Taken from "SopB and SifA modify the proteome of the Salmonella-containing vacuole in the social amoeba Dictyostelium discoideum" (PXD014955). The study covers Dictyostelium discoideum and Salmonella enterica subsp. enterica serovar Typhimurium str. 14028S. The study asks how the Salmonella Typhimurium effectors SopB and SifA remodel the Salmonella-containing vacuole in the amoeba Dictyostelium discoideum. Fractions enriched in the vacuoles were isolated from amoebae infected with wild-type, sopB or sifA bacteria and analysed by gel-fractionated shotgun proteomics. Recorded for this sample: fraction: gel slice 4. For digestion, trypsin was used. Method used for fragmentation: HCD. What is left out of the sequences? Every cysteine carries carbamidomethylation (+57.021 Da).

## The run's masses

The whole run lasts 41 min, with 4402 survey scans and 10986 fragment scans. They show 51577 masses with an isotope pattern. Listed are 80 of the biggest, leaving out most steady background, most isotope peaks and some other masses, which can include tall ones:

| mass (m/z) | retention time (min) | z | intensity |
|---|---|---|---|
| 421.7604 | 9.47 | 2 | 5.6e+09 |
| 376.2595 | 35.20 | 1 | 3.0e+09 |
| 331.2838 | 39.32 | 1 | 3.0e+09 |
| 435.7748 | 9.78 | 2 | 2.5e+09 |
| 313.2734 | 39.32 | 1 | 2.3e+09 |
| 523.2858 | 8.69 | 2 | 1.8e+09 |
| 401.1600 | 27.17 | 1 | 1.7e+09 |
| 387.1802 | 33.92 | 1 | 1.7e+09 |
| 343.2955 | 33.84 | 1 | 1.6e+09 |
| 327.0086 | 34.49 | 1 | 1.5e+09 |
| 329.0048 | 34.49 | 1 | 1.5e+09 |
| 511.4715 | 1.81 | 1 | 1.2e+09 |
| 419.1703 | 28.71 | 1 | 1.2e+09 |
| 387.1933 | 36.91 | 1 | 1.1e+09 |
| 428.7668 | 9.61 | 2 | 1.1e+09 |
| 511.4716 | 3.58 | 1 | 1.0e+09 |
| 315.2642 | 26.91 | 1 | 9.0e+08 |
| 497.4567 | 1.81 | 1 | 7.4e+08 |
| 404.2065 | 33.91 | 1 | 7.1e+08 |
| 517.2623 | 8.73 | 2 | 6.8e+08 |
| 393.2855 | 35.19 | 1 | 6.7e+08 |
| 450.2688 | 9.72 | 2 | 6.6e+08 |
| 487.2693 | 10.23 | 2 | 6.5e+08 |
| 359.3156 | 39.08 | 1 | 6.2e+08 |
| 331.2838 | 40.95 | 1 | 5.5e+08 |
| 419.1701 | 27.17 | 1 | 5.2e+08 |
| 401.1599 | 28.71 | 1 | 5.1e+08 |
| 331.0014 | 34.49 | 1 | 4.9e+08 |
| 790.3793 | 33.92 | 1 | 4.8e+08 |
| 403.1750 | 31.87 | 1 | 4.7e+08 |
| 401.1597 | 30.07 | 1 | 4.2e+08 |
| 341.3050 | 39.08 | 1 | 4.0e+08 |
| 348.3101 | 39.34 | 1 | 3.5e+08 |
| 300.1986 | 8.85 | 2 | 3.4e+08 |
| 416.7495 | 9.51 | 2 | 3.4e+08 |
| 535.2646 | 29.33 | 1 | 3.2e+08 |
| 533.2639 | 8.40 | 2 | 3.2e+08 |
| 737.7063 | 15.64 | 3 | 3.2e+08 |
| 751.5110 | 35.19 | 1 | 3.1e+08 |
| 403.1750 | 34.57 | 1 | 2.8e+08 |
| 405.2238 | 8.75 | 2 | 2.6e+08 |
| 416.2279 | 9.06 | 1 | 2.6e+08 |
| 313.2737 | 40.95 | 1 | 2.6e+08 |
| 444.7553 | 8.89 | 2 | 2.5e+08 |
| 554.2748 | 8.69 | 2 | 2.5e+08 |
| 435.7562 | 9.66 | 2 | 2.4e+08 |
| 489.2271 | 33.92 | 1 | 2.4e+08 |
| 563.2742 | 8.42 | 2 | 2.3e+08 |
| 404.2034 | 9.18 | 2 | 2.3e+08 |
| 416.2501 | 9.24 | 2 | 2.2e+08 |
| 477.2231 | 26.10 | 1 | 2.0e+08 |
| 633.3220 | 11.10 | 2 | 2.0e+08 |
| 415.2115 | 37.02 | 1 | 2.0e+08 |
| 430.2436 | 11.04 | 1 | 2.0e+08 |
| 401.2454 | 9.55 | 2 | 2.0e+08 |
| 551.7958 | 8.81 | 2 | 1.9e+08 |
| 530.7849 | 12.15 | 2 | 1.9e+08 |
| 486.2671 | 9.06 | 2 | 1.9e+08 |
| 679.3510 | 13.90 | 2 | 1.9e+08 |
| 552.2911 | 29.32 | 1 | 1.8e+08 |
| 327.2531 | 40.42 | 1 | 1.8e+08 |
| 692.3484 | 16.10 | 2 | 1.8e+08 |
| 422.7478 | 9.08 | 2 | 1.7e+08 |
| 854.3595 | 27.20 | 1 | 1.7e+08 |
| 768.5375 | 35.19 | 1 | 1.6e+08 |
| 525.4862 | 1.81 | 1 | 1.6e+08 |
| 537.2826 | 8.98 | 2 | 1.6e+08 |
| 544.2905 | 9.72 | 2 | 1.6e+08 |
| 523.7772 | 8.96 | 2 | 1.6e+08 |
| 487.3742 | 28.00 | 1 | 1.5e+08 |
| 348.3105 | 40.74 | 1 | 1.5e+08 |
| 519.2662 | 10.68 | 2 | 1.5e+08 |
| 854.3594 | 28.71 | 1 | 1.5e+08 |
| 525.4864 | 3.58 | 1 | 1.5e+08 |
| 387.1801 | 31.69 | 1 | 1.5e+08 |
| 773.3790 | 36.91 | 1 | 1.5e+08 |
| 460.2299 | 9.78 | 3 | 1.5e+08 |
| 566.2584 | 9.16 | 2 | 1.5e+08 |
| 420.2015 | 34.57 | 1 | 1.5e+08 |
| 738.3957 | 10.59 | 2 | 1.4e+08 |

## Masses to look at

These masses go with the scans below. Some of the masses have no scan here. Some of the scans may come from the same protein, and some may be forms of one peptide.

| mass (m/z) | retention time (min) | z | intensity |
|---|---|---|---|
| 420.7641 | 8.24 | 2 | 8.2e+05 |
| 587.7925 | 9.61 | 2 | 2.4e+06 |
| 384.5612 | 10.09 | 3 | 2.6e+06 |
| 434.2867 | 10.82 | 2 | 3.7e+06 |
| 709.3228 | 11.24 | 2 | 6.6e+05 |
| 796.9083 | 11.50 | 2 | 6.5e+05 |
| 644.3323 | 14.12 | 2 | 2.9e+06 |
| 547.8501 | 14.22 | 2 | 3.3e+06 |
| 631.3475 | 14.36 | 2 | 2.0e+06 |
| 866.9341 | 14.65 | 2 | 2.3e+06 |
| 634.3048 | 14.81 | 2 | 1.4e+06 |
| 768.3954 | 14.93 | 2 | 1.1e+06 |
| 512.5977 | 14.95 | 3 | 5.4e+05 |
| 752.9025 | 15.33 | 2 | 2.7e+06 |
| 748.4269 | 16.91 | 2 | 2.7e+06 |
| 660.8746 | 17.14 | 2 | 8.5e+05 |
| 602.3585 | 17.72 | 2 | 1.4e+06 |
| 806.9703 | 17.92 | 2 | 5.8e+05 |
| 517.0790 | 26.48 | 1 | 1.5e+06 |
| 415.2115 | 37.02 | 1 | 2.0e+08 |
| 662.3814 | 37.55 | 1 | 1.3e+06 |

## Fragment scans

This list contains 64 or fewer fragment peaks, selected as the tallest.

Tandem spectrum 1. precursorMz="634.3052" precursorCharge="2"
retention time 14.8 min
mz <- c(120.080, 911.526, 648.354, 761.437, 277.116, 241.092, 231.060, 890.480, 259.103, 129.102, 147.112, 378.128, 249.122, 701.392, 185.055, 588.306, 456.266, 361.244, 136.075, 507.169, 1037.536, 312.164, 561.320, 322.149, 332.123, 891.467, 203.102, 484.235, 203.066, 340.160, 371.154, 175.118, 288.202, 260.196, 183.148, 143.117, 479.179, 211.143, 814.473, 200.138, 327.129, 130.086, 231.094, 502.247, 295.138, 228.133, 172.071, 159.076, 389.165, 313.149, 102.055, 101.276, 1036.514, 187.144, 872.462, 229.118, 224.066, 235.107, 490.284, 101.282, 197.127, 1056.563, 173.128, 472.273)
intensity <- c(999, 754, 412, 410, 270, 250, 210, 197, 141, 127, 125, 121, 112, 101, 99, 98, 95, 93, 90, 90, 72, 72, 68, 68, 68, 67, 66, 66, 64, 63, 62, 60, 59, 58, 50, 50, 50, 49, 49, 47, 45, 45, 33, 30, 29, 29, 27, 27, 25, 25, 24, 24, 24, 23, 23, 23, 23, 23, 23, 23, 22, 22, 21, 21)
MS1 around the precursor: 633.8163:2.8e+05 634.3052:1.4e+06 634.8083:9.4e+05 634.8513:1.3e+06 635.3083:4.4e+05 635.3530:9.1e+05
Fragment matches: 147.112 -> y1 +K | 260.196 -> y2 +L | 361.244 -> y3 +T | 490.284 -> y4 +E | 561.320 -> y5 +A | 648.354 -> y6 +S | 761.437 -> y7 +I | 890.480 -> y8 +E | 231.060 -> b2 +DD | 378.128 -> b3 +F | 507.169 -> b4 +E | 129.102 -> y1-H2O | 130.086 -> y1-NH3 | 472.273 -> y4-H2O | 872.462 -> y8-H2O | 203.066 -> a2 | 479.179 -> a4 | 159.076 -> internal SA | 203.102 -> internal ET-CO | 231.094 -> internal ET | 249.122 -> internal FE-CO | 277.116 -> internal FE | 389.165 -> internal SAET | 102.055 -> imm. E | 120.080 -> imm. F
ID: DDFEISAETLK
P(correct): 99%
Close rivals: n/a
From: Ribosomal protein S18 (DDB_G0269762, Q55D72)

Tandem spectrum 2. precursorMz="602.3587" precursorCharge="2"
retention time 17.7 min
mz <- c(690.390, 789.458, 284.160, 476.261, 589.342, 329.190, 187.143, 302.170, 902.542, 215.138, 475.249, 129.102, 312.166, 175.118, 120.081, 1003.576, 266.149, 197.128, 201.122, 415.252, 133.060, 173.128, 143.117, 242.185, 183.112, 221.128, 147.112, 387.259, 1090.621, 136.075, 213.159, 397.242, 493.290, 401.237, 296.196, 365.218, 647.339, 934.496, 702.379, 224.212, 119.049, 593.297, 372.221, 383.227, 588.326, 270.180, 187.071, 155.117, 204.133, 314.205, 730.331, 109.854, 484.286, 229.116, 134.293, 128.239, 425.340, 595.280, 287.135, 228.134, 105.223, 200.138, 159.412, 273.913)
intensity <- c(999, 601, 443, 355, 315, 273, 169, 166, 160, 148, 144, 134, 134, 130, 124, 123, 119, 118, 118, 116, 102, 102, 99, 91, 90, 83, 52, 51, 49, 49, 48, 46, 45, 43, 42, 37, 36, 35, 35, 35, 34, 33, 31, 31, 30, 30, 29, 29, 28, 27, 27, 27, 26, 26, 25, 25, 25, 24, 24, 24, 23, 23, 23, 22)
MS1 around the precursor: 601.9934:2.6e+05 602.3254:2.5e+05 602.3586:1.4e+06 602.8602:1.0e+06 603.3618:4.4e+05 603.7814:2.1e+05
Fragment matches: 175.118 -> y1 +R | 329.190 -> y3 +PG | 476.261 -> y4 +F | 589.342 -> y5 +L | 690.390 -> y6 +T | 789.458 -> y7 +V | 902.542 -> y8 +L | 1090.621 -> y10 +ST | 201.122 -> b2 +LS | 302.170 -> b3 +T | 415.252 -> b4 +L | 312.166 -> y3-NH3 | 493.290 -> y9-H2O(2+) | 183.112 -> b2-H2O | 284.160 -> b3-H2O | 397.242 -> b4-H2O | 173.128 -> a2 | 387.259 -> a4 | 187.143 -> internal TL-CO | 197.128 -> internal TL-H2O | 213.159 -> internal LV | 215.138 -> internal TL | 296.196 -> internal TLV-H2O | 314.205 -> internal TLV | 401.237 -> internal STLV | 120.081 -> imm. F
ID: LSTLVTLFPGR
P(correct): 99%
Close rivals: n/a
From: Carboxypeptidase Q (DDB_G0285823, Q54MN6)

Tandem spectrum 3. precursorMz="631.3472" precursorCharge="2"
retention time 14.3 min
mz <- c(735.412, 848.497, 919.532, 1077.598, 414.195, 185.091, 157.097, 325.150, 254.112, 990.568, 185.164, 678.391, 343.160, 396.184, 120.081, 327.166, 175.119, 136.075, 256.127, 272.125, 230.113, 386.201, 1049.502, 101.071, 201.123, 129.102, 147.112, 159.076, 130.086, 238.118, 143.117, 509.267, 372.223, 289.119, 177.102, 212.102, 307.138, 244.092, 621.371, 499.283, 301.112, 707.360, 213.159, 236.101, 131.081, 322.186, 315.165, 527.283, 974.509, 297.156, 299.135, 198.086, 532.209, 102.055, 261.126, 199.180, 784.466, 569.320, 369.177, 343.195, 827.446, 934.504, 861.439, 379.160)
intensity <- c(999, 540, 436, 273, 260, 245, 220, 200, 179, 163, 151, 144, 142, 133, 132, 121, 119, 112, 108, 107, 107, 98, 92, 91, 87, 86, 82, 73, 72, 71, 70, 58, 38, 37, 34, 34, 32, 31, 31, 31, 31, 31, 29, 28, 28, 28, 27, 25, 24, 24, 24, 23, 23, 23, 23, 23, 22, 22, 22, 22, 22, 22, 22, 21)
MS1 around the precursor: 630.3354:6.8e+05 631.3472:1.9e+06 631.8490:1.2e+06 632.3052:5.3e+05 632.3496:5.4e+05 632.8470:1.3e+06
Fragment matches: 175.119 -> y1 +R | 322.186 -> y2 +F | 621.371 -> y5 +SVL | 678.391 -> y6 +G | 735.412 -> y7 +G | 848.497 -> y8 +I | 919.532 -> y9 +A | 990.568 -> y10 +A | 1077.598 -> y11 +S | 185.091 -> b2 +SP | 272.125 -> b3 +S | 343.160 -> b4 +A | 414.195 -> b5 +A | 527.283 -> b6 +I | 254.112 -> b3-H2O | 325.150 -> b4-H2O | 396.184 -> b5-H2O | 509.267 -> b6-H2O | 157.097 -> a2 | 315.165 -> a4 | 386.201 -> a5 | 499.283 -> a6 | 131.081 -> internal SA-CO | 159.076 -> internal SA | 185.164 -> internal VL-CO | 212.102 -> internal SAA-H2O | 213.159 -> internal VL | 230.113 -> internal SAA | 238.118 -> internal PSA-H2O | 256.127 -> internal PSA | 327.166 -> internal PSAA | 343.195 -> internal SAAI | 120.081 -> imm. F
ID: SPSAAIGGSVLFR
P(correct): 99%
Close rivals: n/a
From: Extracellular superoxide dismutase [Cu-Zn] 2 (sodB, Q54RN1)

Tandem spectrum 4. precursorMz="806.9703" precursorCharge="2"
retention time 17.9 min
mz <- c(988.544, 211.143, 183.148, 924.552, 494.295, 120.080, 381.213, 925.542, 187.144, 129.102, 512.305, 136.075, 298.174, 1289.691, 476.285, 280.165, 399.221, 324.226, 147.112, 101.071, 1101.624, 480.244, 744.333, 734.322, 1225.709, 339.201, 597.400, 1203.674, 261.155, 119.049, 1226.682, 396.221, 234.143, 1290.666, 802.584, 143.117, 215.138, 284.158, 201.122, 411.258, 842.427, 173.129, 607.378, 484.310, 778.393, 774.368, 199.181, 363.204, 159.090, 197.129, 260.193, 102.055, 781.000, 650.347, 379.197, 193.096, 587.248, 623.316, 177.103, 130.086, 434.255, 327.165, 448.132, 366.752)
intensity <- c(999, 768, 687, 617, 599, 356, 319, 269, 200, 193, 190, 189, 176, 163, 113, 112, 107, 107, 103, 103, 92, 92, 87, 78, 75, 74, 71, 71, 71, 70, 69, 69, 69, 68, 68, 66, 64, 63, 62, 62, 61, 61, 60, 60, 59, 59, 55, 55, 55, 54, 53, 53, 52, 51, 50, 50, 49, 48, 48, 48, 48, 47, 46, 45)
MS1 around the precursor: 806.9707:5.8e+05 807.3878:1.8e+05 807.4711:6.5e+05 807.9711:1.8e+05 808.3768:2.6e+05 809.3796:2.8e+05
Fragment matches: 147.112 -> y1 +K | 234.143 -> y2 +S | 480.244 -> y4 +M(+15.99)V | 650.347 -> y6 +GL | 988.544 -> y9 +PIQ | 1101.624 -> y10 +I | 1289.691 -> y12 +ST | 211.143 -> b2 +LP | 324.226 -> b3 +I | 411.258 -> b4 +S | 512.305 -> b5 +T | 129.102 -> y1-H2O | 130.086 -> y1-NH3 | 924.552 -> y9-CH4SO | 1225.709 -> y12-CH4SO | 494.295 -> b5-H2O | 607.378 -> b6-H2O | 183.148 -> a2 | 484.310 -> a5 | 173.129 -> internal IS-CO | 187.144 -> internal TI-CO | 197.129 -> internal TI-H2O | 201.122 -> internal IS | 215.138 -> internal TI | 280.165 -> internal PIS-H2O | 298.174 -> internal PIS | 339.201 -> internal PIQ | 396.221 -> internal PIQG | 399.221 -> internal PIST | 101.071 -> imm. Q
ID: LPISTIPIQGLM(+15.99)VSK
P(correct): 99%
Close rivals: n/a
From: Integrator complex subunit 11 homolog (ints11, Q54YL3)

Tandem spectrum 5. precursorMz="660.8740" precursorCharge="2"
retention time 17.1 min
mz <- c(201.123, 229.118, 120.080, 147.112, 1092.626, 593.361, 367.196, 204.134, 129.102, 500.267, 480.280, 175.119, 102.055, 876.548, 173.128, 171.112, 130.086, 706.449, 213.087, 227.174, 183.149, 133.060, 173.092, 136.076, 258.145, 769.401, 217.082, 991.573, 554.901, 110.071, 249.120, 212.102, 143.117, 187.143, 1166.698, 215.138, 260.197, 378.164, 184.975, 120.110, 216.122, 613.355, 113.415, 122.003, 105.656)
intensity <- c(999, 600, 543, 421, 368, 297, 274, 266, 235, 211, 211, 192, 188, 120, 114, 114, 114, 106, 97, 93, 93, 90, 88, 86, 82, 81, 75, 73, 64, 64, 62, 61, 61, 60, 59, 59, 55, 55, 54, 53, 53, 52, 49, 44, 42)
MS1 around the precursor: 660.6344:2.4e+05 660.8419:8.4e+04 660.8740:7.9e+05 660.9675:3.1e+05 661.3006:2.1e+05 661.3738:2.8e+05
Fragment matches: 147.112 -> y1 +K | 204.134 -> y2 +G | 367.196 -> y3 +Y | 480.280 -> y4 +L | 593.361 -> y5 +I | 706.449 -> y6 +I | 876.548 -> y8 +GL | 991.573 -> y9 +D | 1092.626 -> y10 +T | 229.118 -> b2 +VE | 129.102 -> y1-H2O | 130.086 -> y1-NH3 | 201.123 -> a2 | 143.117 -> internal GL-CO | 171.112 -> internal GL | 217.082 -> internal TD | 227.174 -> internal LI | 102.055 -> imm. E | 136.076 -> imm. Y
ID: VETDGLIILYGK
P(correct): 99%
Close rivals: n/a
From: EGF-like domain-containing protein (DDB_G0291474, Q54EK3)

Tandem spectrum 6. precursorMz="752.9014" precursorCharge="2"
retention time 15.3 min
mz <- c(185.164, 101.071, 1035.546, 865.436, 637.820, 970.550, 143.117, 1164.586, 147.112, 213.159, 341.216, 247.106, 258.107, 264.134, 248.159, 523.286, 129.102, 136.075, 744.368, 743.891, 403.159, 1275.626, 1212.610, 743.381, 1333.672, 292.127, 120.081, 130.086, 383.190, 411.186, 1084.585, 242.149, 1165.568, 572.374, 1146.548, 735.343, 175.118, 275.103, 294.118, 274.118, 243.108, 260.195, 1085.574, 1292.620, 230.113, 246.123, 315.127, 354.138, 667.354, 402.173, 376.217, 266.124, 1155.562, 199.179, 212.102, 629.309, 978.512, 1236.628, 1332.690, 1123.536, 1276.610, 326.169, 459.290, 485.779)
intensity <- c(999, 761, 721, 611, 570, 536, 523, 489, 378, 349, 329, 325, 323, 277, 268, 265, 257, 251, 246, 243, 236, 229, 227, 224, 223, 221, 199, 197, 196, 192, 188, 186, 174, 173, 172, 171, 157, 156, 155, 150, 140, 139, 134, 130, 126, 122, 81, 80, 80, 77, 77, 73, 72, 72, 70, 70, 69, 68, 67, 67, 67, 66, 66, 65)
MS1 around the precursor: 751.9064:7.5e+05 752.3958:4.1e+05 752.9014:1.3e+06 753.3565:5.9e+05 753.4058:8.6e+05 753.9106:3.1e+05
Fragment matches: 147.112 -> y1 +K | 248.159 -> y2 +T | 376.217 -> y3 +Q | 523.286 -> y4 +F | 865.436 -> y7 +LND | 978.512 -> y8 +L | 1035.546 -> y9 +G | 1164.586 -> y10 +E | 213.159 -> b2 +VI | 341.216 -> b3 +Q | 129.102 -> y1-H2O | 130.086 -> y1-NH3 | 1275.626 -> y11-NH3 | 637.820 -> y11-H2O(2+) | 185.164 -> a2 | 743.891 -> prec-H2O(2+) | 212.102 -> internal QT-H2O | 230.113 -> internal QT | 242.149 -> internal IQ | 258.107 -> internal QE | 315.127 -> internal QEG | 101.071 -> imm. Q | 120.081 -> imm. F
ID: VIQEGLLNDFQTK
P(correct): 99%
Close rivals: n/a
From: Ribosomal protein S18 (DDB_G0269762, Q55D72)

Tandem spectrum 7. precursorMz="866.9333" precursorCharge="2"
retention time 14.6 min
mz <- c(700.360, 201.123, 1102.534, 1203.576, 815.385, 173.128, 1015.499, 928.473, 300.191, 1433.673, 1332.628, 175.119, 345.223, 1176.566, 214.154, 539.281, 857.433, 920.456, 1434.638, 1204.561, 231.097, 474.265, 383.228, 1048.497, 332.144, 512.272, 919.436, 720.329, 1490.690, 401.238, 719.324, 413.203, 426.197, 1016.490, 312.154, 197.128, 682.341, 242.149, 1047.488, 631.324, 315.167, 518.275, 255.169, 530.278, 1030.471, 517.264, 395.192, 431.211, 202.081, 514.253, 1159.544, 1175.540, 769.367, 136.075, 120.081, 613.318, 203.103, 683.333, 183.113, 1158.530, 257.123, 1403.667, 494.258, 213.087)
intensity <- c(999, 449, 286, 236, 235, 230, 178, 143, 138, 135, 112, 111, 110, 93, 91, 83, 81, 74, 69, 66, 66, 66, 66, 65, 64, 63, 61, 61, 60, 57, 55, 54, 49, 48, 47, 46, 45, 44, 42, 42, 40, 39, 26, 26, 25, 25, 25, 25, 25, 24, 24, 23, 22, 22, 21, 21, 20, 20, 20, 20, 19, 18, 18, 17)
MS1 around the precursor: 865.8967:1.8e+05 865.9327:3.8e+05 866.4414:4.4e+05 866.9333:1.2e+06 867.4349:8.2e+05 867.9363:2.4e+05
Fragment matches: 175.119 -> y1 +R | 345.223 -> y3 +GI | 474.265 -> y4 +E | 700.360 -> y6 +PE | 815.385 -> y7 +D | 928.473 -> y8 +L | 1015.499 -> y9 +S | 1102.534 -> y10 +S | 1203.576 -> y11 +T | 1332.628 -> y12 +E | 1433.673 -> y13 +T | 201.123 -> b2 +SL | 300.191 -> b3 +V | 401.238 -> b4 +T | 530.278 -> b5 +E | 631.324 -> b6 +T | 682.341 -> y6-H2O | 683.333 -> y6-NH3 | 183.113 -> b2-H2O | 383.228 -> b4-H2O | 512.272 -> b5-H2O | 613.318 -> b6-H2O | 173.128 -> a2 | 203.103 -> internal TE-CO | 213.087 -> internal DP | 231.097 -> internal TE | 332.144 -> internal TET | 413.203 -> internal SLDP | 431.211 -> internal VTET
ID: SLVTETSSLDPEEGIR
P(correct): 99%
Close rivals: n/a
From: Citrate synthase, mitochondrial (cs, Q553V1)

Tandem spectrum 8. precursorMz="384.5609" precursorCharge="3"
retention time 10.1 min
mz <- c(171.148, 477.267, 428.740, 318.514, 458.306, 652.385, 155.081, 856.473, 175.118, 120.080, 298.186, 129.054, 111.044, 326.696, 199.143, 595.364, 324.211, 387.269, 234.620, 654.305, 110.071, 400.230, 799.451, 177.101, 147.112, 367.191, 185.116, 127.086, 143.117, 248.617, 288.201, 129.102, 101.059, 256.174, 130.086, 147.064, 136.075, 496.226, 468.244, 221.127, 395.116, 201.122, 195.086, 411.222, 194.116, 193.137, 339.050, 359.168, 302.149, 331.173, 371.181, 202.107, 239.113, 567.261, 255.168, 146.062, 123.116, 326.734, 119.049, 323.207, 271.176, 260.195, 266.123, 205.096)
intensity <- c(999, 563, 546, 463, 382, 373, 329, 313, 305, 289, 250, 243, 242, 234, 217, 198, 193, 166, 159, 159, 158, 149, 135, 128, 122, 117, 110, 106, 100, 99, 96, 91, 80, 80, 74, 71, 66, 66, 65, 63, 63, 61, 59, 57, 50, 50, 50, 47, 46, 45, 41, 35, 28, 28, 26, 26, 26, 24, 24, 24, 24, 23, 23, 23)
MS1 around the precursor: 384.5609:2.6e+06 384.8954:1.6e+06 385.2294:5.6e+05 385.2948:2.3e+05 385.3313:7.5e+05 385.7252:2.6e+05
Fragment matches: 175.118 -> y1 +R | 288.201 -> y2 +L | 387.269 -> y3 +V | 458.306 -> y4 +A | 595.364 -> y5 +H | 298.186 -> y5(2+) | 652.385 -> y6 +G | 326.696 -> y6(2+) | 799.451 -> y7 +F | 400.230 -> y7(2+) | 856.473 -> y8 +G | 428.740 -> y8(2+) | 477.267 -> y9(2+) +P | 318.514 -> y9(3+) | 199.143 -> b2 +VV | 271.176 -> y2-NH3 | 171.148 -> a2 | 127.086 -> internal PG-CO | 155.081 -> internal PG | 177.101 -> internal GF-CO | 195.086 -> internal GH | 205.096 -> internal GF | 266.123 -> internal GHA | 302.149 -> internal PGF | 359.168 -> internal PGFG | 496.226 -> internal PGFGH | 567.261 -> internal PGFGHA | 110.071 -> imm. H | 120.080 -> imm. F
ID: VVPGFGHAVLR
P(correct): 99%
Close rivals: n/a
From: Citrate synthase, mitochondrial (cs, Q553V1)

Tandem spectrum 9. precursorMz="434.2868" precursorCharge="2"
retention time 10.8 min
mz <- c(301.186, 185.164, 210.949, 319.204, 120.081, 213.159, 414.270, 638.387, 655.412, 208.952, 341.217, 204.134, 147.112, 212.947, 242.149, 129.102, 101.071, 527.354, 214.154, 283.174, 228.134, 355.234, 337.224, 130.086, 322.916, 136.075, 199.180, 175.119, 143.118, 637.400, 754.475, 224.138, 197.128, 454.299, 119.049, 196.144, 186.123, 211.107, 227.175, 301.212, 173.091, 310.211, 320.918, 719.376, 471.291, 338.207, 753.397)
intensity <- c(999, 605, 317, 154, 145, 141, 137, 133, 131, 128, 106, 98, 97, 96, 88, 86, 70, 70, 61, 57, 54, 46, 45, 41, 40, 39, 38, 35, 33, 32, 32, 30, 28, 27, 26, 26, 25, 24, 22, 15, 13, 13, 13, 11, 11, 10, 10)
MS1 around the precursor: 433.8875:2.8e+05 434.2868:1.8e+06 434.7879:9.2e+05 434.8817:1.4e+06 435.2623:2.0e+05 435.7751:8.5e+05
Fragment matches: 147.112 -> y1 +K | 204.134 -> y2 +G | 301.186 -> y3 +P | 414.270 -> y4 +I | 527.354 -> y5 +I | 655.412 -> y6 +Q | 754.475 -> y7 +V | 213.159 -> b2 +LV | 341.217 -> b3 +Q | 454.299 -> b4 +I | 129.102 -> y1-H2O | 130.086 -> y1-NH3 | 186.123 -> y2-H2O | 283.174 -> y3-H2O | 638.387 -> y6-NH3 | 185.164 -> a2 | 199.180 -> internal II-CO | 214.154 -> internal QI-CO | 227.175 -> internal II | 228.134 -> internal VQ | 242.149 -> internal QI | 355.234 -> internal QII | 101.071 -> imm. Q
ID: LVQIIPGK
P(correct): 99%
Close rivals: n/a
From: Citrate synthase, mitochondrial (cs, Q553V1)

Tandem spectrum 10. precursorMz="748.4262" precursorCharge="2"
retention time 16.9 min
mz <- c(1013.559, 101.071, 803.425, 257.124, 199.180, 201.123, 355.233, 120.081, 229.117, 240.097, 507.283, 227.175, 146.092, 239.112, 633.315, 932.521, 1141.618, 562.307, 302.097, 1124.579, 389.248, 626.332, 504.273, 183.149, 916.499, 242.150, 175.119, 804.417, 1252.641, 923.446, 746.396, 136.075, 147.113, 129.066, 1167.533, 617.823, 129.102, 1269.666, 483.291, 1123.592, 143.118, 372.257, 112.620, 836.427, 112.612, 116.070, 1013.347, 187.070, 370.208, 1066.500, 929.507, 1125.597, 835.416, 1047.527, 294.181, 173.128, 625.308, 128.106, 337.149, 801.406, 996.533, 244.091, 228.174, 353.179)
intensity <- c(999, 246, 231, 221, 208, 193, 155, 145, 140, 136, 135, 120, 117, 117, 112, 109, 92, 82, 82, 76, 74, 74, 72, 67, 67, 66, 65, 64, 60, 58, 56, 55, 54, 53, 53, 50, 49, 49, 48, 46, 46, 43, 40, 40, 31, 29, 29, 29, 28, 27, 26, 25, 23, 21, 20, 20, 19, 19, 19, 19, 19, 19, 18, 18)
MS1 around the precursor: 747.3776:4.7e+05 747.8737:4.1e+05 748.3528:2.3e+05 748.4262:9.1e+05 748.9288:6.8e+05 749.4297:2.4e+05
Fragment matches: 175.119 -> y1 +R | 389.248 -> y3 +LT | 504.273 -> y4 +D | 633.315 -> y5 +E | 746.396 -> y6 +I | 803.425 -> y7 +G | 916.499 -> y8 +L | 1013.559 -> y9 +P | 507.283 -> y9(2+) | 1141.618 -> y10 +Q | 1269.666 -> y11 +Q | 227.175 -> b2 +LL | 355.233 -> b3 +Q | 483.291 -> b4 +Q | 996.533 -> y9-NH3 | 1123.592 -> y10-H2O | 1124.579 -> y10-NH3 | 562.307 -> y10-H2O(2+) | 1252.641 -> y11-NH3 | 626.332 -> y11-H2O(2+) | 199.180 -> a2 | 201.123 -> internal DL-CO | 229.117 -> internal DL | 242.150 -> internal LQ | 257.124 -> internal QQ | 370.208 -> internal LQQ | 101.071 -> imm. Q
ID: LLQQPLGIEDLTR
P(correct): 99%
Close rivals: n/a
From: Ribosomal protein S18 (DDB_G0269762, Q55D72)

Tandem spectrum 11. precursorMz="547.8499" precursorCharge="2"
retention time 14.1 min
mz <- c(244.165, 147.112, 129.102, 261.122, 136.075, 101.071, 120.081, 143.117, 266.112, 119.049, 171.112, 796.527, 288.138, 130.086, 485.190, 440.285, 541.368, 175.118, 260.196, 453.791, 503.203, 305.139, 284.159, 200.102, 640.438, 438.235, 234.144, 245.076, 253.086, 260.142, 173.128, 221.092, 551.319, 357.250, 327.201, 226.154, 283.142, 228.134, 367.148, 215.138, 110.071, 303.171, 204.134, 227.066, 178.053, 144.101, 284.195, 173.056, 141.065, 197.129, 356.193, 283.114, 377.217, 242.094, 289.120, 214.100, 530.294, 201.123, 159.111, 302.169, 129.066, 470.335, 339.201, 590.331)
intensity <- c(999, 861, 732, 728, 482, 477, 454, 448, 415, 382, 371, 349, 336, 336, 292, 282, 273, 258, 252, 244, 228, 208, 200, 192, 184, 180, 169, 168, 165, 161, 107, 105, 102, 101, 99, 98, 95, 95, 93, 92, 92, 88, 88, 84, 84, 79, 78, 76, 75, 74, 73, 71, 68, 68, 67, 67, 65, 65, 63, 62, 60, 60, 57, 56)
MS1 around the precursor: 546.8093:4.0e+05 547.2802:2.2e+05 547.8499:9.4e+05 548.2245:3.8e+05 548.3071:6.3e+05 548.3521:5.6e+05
Fragment matches: 147.112 -> y1 +K | 244.165 -> y2 +P | 357.250 -> y3 +I | 470.335 -> y4 +L | 541.368 -> y5 +A | 640.438 -> y6 +V | 796.527 -> y8 +GV | 171.112 -> b2 +VA | 356.193 -> b4 +QG | 129.102 -> y1-H2O | 130.086 -> y1-NH3 | 226.154 -> y2-H2O | 438.235 -> b5-NH3 | 143.117 -> a2 | 284.195 -> internal VAL | 327.201 -> internal GVVA | 101.071 -> imm. Q
ID: VAQGVVALIPK
P(correct): 99%
Close rivals: n/a
From: Extracellular superoxide dismutase [Cu-Zn] 2 (sodB, Q54RN1)

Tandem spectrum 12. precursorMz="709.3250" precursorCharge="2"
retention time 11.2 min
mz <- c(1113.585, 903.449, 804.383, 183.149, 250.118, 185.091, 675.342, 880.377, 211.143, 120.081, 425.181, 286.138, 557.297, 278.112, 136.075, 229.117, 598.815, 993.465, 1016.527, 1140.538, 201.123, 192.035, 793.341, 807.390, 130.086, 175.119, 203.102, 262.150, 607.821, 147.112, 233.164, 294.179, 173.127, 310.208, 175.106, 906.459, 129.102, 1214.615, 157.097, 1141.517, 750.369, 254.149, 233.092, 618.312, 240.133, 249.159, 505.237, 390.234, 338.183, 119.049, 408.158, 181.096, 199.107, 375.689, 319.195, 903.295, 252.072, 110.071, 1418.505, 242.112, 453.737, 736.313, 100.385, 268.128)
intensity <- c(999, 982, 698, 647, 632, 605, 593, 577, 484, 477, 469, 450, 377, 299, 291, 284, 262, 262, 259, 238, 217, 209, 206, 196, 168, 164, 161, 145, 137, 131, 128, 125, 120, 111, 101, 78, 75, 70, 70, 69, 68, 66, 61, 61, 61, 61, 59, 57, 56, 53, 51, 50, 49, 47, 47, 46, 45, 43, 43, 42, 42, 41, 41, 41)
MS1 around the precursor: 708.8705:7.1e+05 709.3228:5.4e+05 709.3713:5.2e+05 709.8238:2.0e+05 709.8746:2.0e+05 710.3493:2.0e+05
Fragment matches: 147.112 -> y1 +K | 319.195 -> y3 +TA | 390.234 -> y4 +A | 793.341 -> y8 | 880.377 -> y9 +S | 993.465 -> y10 +I | 1140.538 -> y11 +F | 278.112 -> b2 +NY | 425.181 -> b3 +F | 129.102 -> y1-H2O | 130.086 -> y1-NH3 | 201.123 -> y2-NH3 | 408.158 -> b3-NH3 | 250.118 -> a2 | 120.081 -> imm. F | 136.075 -> imm. Y
ID: NYFISGACDATAK
P(correct): 99%
Close rivals: n/a
From: Guanine nucleotide-binding protein subunit beta (gpbA, P36408)
Further peaks fit a co-eluting peptide: TTTPIVEGLNESR, charge 2, m/z 708.87; its peaks: 175.119 -> y1 | 203.102 -> b2 | 262.150 -> y2 | 505.237 -> y4 | 675.342 -> y6 | 804.383 -> y7 | 903.449 -> y8 | 1016.527 -> y9 | 1113.585 -> y10

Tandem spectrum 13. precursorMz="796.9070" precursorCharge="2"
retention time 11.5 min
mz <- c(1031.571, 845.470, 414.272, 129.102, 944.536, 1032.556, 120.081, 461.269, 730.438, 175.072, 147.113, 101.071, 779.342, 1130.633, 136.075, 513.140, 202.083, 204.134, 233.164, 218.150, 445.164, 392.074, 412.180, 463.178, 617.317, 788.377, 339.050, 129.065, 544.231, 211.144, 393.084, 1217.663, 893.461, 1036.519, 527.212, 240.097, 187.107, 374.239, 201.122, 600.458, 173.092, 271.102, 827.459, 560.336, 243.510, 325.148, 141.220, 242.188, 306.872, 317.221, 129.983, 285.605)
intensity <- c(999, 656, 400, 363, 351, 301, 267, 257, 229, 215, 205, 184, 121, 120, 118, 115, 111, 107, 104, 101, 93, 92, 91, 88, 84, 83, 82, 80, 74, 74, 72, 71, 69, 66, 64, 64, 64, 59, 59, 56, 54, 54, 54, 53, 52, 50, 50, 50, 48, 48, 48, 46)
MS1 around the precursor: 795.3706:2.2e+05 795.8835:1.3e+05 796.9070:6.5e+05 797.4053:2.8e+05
Fragment matches: 147.113 -> y1 +K | 218.150 -> y2 +A | 317.221 -> y3 +V | 374.239 -> y4 +G | 461.269 -> y5 +S | 560.336 -> y6 +V | 730.438 -> y8 +GI | 845.470 -> y9 +N(+0.98) | 944.536 -> y10 +V | 1031.571 -> y11 +S | 1130.633 -> y12 +V | 1217.663 -> y13 +S | 175.072 -> b2 +SS | 463.178 -> b5 +SNS | 129.102 -> y1-H2O | 201.122 -> y2-NH3 | 827.459 -> y9-H2O | 445.164 -> b5-H2O | 544.231 -> b6-H2O | 187.107 -> internal SV | 202.083 -> internal SN
ID: SSSNSVSVN(+0.98)GIVSGVAK
P(correct): 99%
Close rivals: n/a
From: Extracellular superoxide dismutase [Cu-Zn] 2 (sodB, Q54RN1)

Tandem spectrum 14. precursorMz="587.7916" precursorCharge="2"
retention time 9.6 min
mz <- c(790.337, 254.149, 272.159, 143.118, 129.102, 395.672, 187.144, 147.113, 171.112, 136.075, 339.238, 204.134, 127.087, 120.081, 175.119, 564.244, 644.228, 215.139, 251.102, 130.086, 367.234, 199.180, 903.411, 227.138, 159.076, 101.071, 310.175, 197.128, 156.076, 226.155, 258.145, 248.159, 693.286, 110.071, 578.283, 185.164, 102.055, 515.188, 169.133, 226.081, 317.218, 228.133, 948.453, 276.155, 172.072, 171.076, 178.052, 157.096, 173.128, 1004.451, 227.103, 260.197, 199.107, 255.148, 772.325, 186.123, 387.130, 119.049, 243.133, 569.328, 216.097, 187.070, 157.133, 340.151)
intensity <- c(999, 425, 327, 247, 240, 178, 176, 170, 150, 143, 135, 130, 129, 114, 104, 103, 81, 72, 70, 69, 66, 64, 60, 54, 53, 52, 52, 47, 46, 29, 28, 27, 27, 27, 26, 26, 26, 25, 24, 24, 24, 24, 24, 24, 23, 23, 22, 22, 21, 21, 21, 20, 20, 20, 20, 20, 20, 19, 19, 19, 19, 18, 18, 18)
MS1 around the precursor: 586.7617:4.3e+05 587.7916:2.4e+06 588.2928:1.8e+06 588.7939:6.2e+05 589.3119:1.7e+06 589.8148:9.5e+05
Fragment matches: 147.113 -> y1 +K | 276.155 -> y2 +E | 564.244 -> y4 +CQ | 693.286 -> y5 +E | 790.337 -> y6 +P | 395.672 -> y6(2+) | 171.112 -> b2 +GL | 272.159 -> b3 +T | 129.102 -> y1-H2O | 130.086 -> y1-NH3 | 258.145 -> y2-H2O | 772.325 -> y6-H2O | 254.149 -> b3-H2O | 367.234 -> b4-H2O | 143.118 -> a2 | 187.144 -> internal LT-CO | 197.128 -> internal LT-H2O | 199.107 -> internal PE-CO | 215.139 -> internal LT | 227.103 -> internal PE | 387.130 -> internal PEC | 515.188 -> internal PECQ | 644.228 -> internal PECQE | 101.071 -> imm. Q | 102.055 -> imm. E
ID: GLTIPECQEK
P(correct): 99%
Close rivals: n/a
From: Citrate synthase, mitochondrial (cs, Q553V1)

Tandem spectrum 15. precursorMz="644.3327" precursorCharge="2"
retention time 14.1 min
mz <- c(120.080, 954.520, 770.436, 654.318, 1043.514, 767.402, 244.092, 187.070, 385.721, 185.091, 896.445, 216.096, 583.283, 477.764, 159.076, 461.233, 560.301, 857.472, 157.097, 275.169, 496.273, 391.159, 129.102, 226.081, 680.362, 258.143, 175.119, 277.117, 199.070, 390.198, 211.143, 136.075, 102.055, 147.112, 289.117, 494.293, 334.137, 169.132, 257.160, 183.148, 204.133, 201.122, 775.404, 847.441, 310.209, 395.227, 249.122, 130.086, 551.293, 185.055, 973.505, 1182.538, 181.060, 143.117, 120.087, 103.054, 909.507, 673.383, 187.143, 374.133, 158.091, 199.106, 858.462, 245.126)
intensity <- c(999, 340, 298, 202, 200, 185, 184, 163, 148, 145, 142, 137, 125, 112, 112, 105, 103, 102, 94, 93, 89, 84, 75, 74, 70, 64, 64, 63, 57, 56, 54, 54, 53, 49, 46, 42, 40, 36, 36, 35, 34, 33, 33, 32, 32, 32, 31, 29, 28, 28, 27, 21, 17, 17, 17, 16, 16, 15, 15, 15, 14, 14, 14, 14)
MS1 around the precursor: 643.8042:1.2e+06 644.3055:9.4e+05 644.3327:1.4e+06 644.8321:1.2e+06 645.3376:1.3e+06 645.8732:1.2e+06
Fragment matches: 147.112 -> y1 +K | 275.169 -> y2 +Q | 390.198 -> y3 +D | 461.233 -> y4 +A | 560.301 -> y5 +V | 673.383 -> y6 +L | 770.436 -> y7 +P | 385.721 -> y7(2+) | 857.472 -> y8 +S | 954.520 -> y9 +P | 477.764 -> y9(2+) | 551.293 -> y10(2+) +F | 187.070 -> b2 +DA | 334.137 -> b3 +F | 129.102 -> y1-H2O | 130.086 -> y1-NH3 | 257.160 -> y2-H2O | 258.143 -> y2-NH3 | 159.076 -> a2 | 157.097 -> internal PS-CO | 183.148 -> internal PL-CO | 185.091 -> internal PS | 211.143 -> internal PL | 216.096 -> internal DQ-CO | 244.092 -> internal DQ | 245.126 -> internal FP | 310.209 -> internal PLV | 395.227 -> internal PSPL | 494.293 -> internal PSPLV | 496.273 -> internal PLVAD | 120.080 -> imm. F
ID: DAFPSPLVADQK
P(correct): 99%
Close rivals: n/a
From: Ribosomal protein S18 (DDB_G0269762, Q55D72)

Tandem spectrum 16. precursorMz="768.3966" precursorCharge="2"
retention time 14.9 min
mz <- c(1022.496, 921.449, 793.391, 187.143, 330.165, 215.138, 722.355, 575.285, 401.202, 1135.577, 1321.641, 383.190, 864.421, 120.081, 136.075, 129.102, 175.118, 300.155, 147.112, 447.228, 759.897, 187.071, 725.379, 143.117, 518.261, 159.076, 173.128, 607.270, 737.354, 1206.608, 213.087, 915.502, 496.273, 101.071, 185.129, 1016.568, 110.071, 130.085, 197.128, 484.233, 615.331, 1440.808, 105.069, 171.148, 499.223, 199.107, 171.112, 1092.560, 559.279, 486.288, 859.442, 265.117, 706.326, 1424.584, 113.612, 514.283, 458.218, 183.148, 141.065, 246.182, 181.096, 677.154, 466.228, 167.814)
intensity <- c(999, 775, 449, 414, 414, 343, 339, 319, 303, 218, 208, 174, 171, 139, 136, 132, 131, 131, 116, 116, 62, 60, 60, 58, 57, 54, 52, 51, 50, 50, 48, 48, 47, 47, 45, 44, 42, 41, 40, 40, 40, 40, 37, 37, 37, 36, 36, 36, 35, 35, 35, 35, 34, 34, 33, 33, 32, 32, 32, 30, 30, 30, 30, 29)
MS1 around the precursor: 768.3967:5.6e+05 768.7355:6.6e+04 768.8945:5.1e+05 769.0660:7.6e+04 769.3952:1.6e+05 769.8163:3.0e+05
Fragment matches: 175.118 -> y1 +R | 447.228 -> y4 +SGQ | 518.261 -> y5 +A | 575.285 -> y6 +G | 722.355 -> y7 +F | 793.391 -> y8 +A | 864.421 -> y9 +A | 921.449 -> y10 +G | 1022.496 -> y11 +T | 1135.577 -> y12 +L | 1206.608 -> y13 +A | 1321.641 -> y14 +D | 215.138 -> b2 +TL | 330.165 -> b3 +D | 401.202 -> b4 +A | 514.283 -> b5 +L | 615.331 -> b6 +T | 197.128 -> b2-H2O | 383.190 -> b4-H2O | 496.273 -> b5-H2O | 725.379 -> b8-H2O | 187.143 -> a2 | 486.288 -> a5 | 141.065 -> internal TG-H2O | 159.076 -> internal TG | 185.129 -> internal AL | 187.071 -> internal DA | 300.155 -> internal LDA | 101.071 -> imm. Q | 120.081 -> imm. F
ID: TLDALTGAAFGASGQR
P(correct): 99%
Close rivals: n/a
From: Probable methylmalonate-semialdehyde/malonate-semialdehyde dehydrogenase [acylating], mitochondrial (mmsdh, Q54I10)

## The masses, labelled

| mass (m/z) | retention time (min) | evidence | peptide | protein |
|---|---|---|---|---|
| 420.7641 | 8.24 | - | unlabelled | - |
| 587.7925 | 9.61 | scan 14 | GLTIPECQEK | cs |
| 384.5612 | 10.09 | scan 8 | VVPGFGHAVLR | cs |
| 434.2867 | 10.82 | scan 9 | LVQIIPGK | cs |
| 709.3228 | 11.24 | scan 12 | NYFISGACDATAK | gpbA |
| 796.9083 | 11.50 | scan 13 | SSSNSVSVN(+0.98)GIVSGVAK | sodB |
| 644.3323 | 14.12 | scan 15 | DAFPSPLVADQK | Ribosomal protein S18 (Q55D72) |
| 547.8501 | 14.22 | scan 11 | VAQGVVALIPK | sodB |
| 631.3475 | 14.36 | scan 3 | SPSAAIGGSVLFR | sodB |
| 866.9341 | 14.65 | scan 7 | SLVTETSSLDPEEGIR | cs |
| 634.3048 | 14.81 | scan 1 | DDFEISAETLK | Ribosomal protein S18 (Q55D72) |
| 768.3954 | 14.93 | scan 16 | TLDALTGAAFGASGQR | mmsdh |
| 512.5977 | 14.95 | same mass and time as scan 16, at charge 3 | TLDALTGAAFGASGQR | mmsdh |
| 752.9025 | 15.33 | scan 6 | VIQEGLLNDFQTK | Ribosomal protein S18 (Q55D72) |
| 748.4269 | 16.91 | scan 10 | LLQQPLGIEDLTR | Ribosomal protein S18 (Q55D72) |
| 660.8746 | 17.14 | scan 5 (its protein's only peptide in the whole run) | VETDGLIILYGK | EGF-like domain-containing protein (Q54EK3) (rests on one peptide) |
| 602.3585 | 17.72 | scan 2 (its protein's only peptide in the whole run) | LSTLVTLFPGR | Carboxypeptidase Q (Q54MN6) (rests on one peptide) |
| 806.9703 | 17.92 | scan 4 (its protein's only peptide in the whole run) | LPISTIPIQGLM(+15.99)VSK | ints11 (rests on one peptide) |
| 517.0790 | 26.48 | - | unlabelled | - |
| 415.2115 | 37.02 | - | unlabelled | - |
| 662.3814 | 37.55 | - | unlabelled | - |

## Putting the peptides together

- Scans 1, 6, 10 and 15: 4 peptides of Ribosomal protein S18 (DDB_G0269762, Q55D72). These scans cover residues 190-201, 269-279, 367-379 and 553-565 of its 824 residues.
- Scans 3, 11 and 13: 3 peptides of Extracellular superoxide dismutase [Cu-Zn] 2 (sodB, Q54RN1). These scans cover residues 222-251 and 346-356 of its 427 residues.
- Scans 7, 8, 9 and 14: 4 peptides of Citrate synthase, mitochondrial (cs, Q553V1). These scans cover residues 28-35, 68-83, 86-95 and 333-343 of its 460 residues.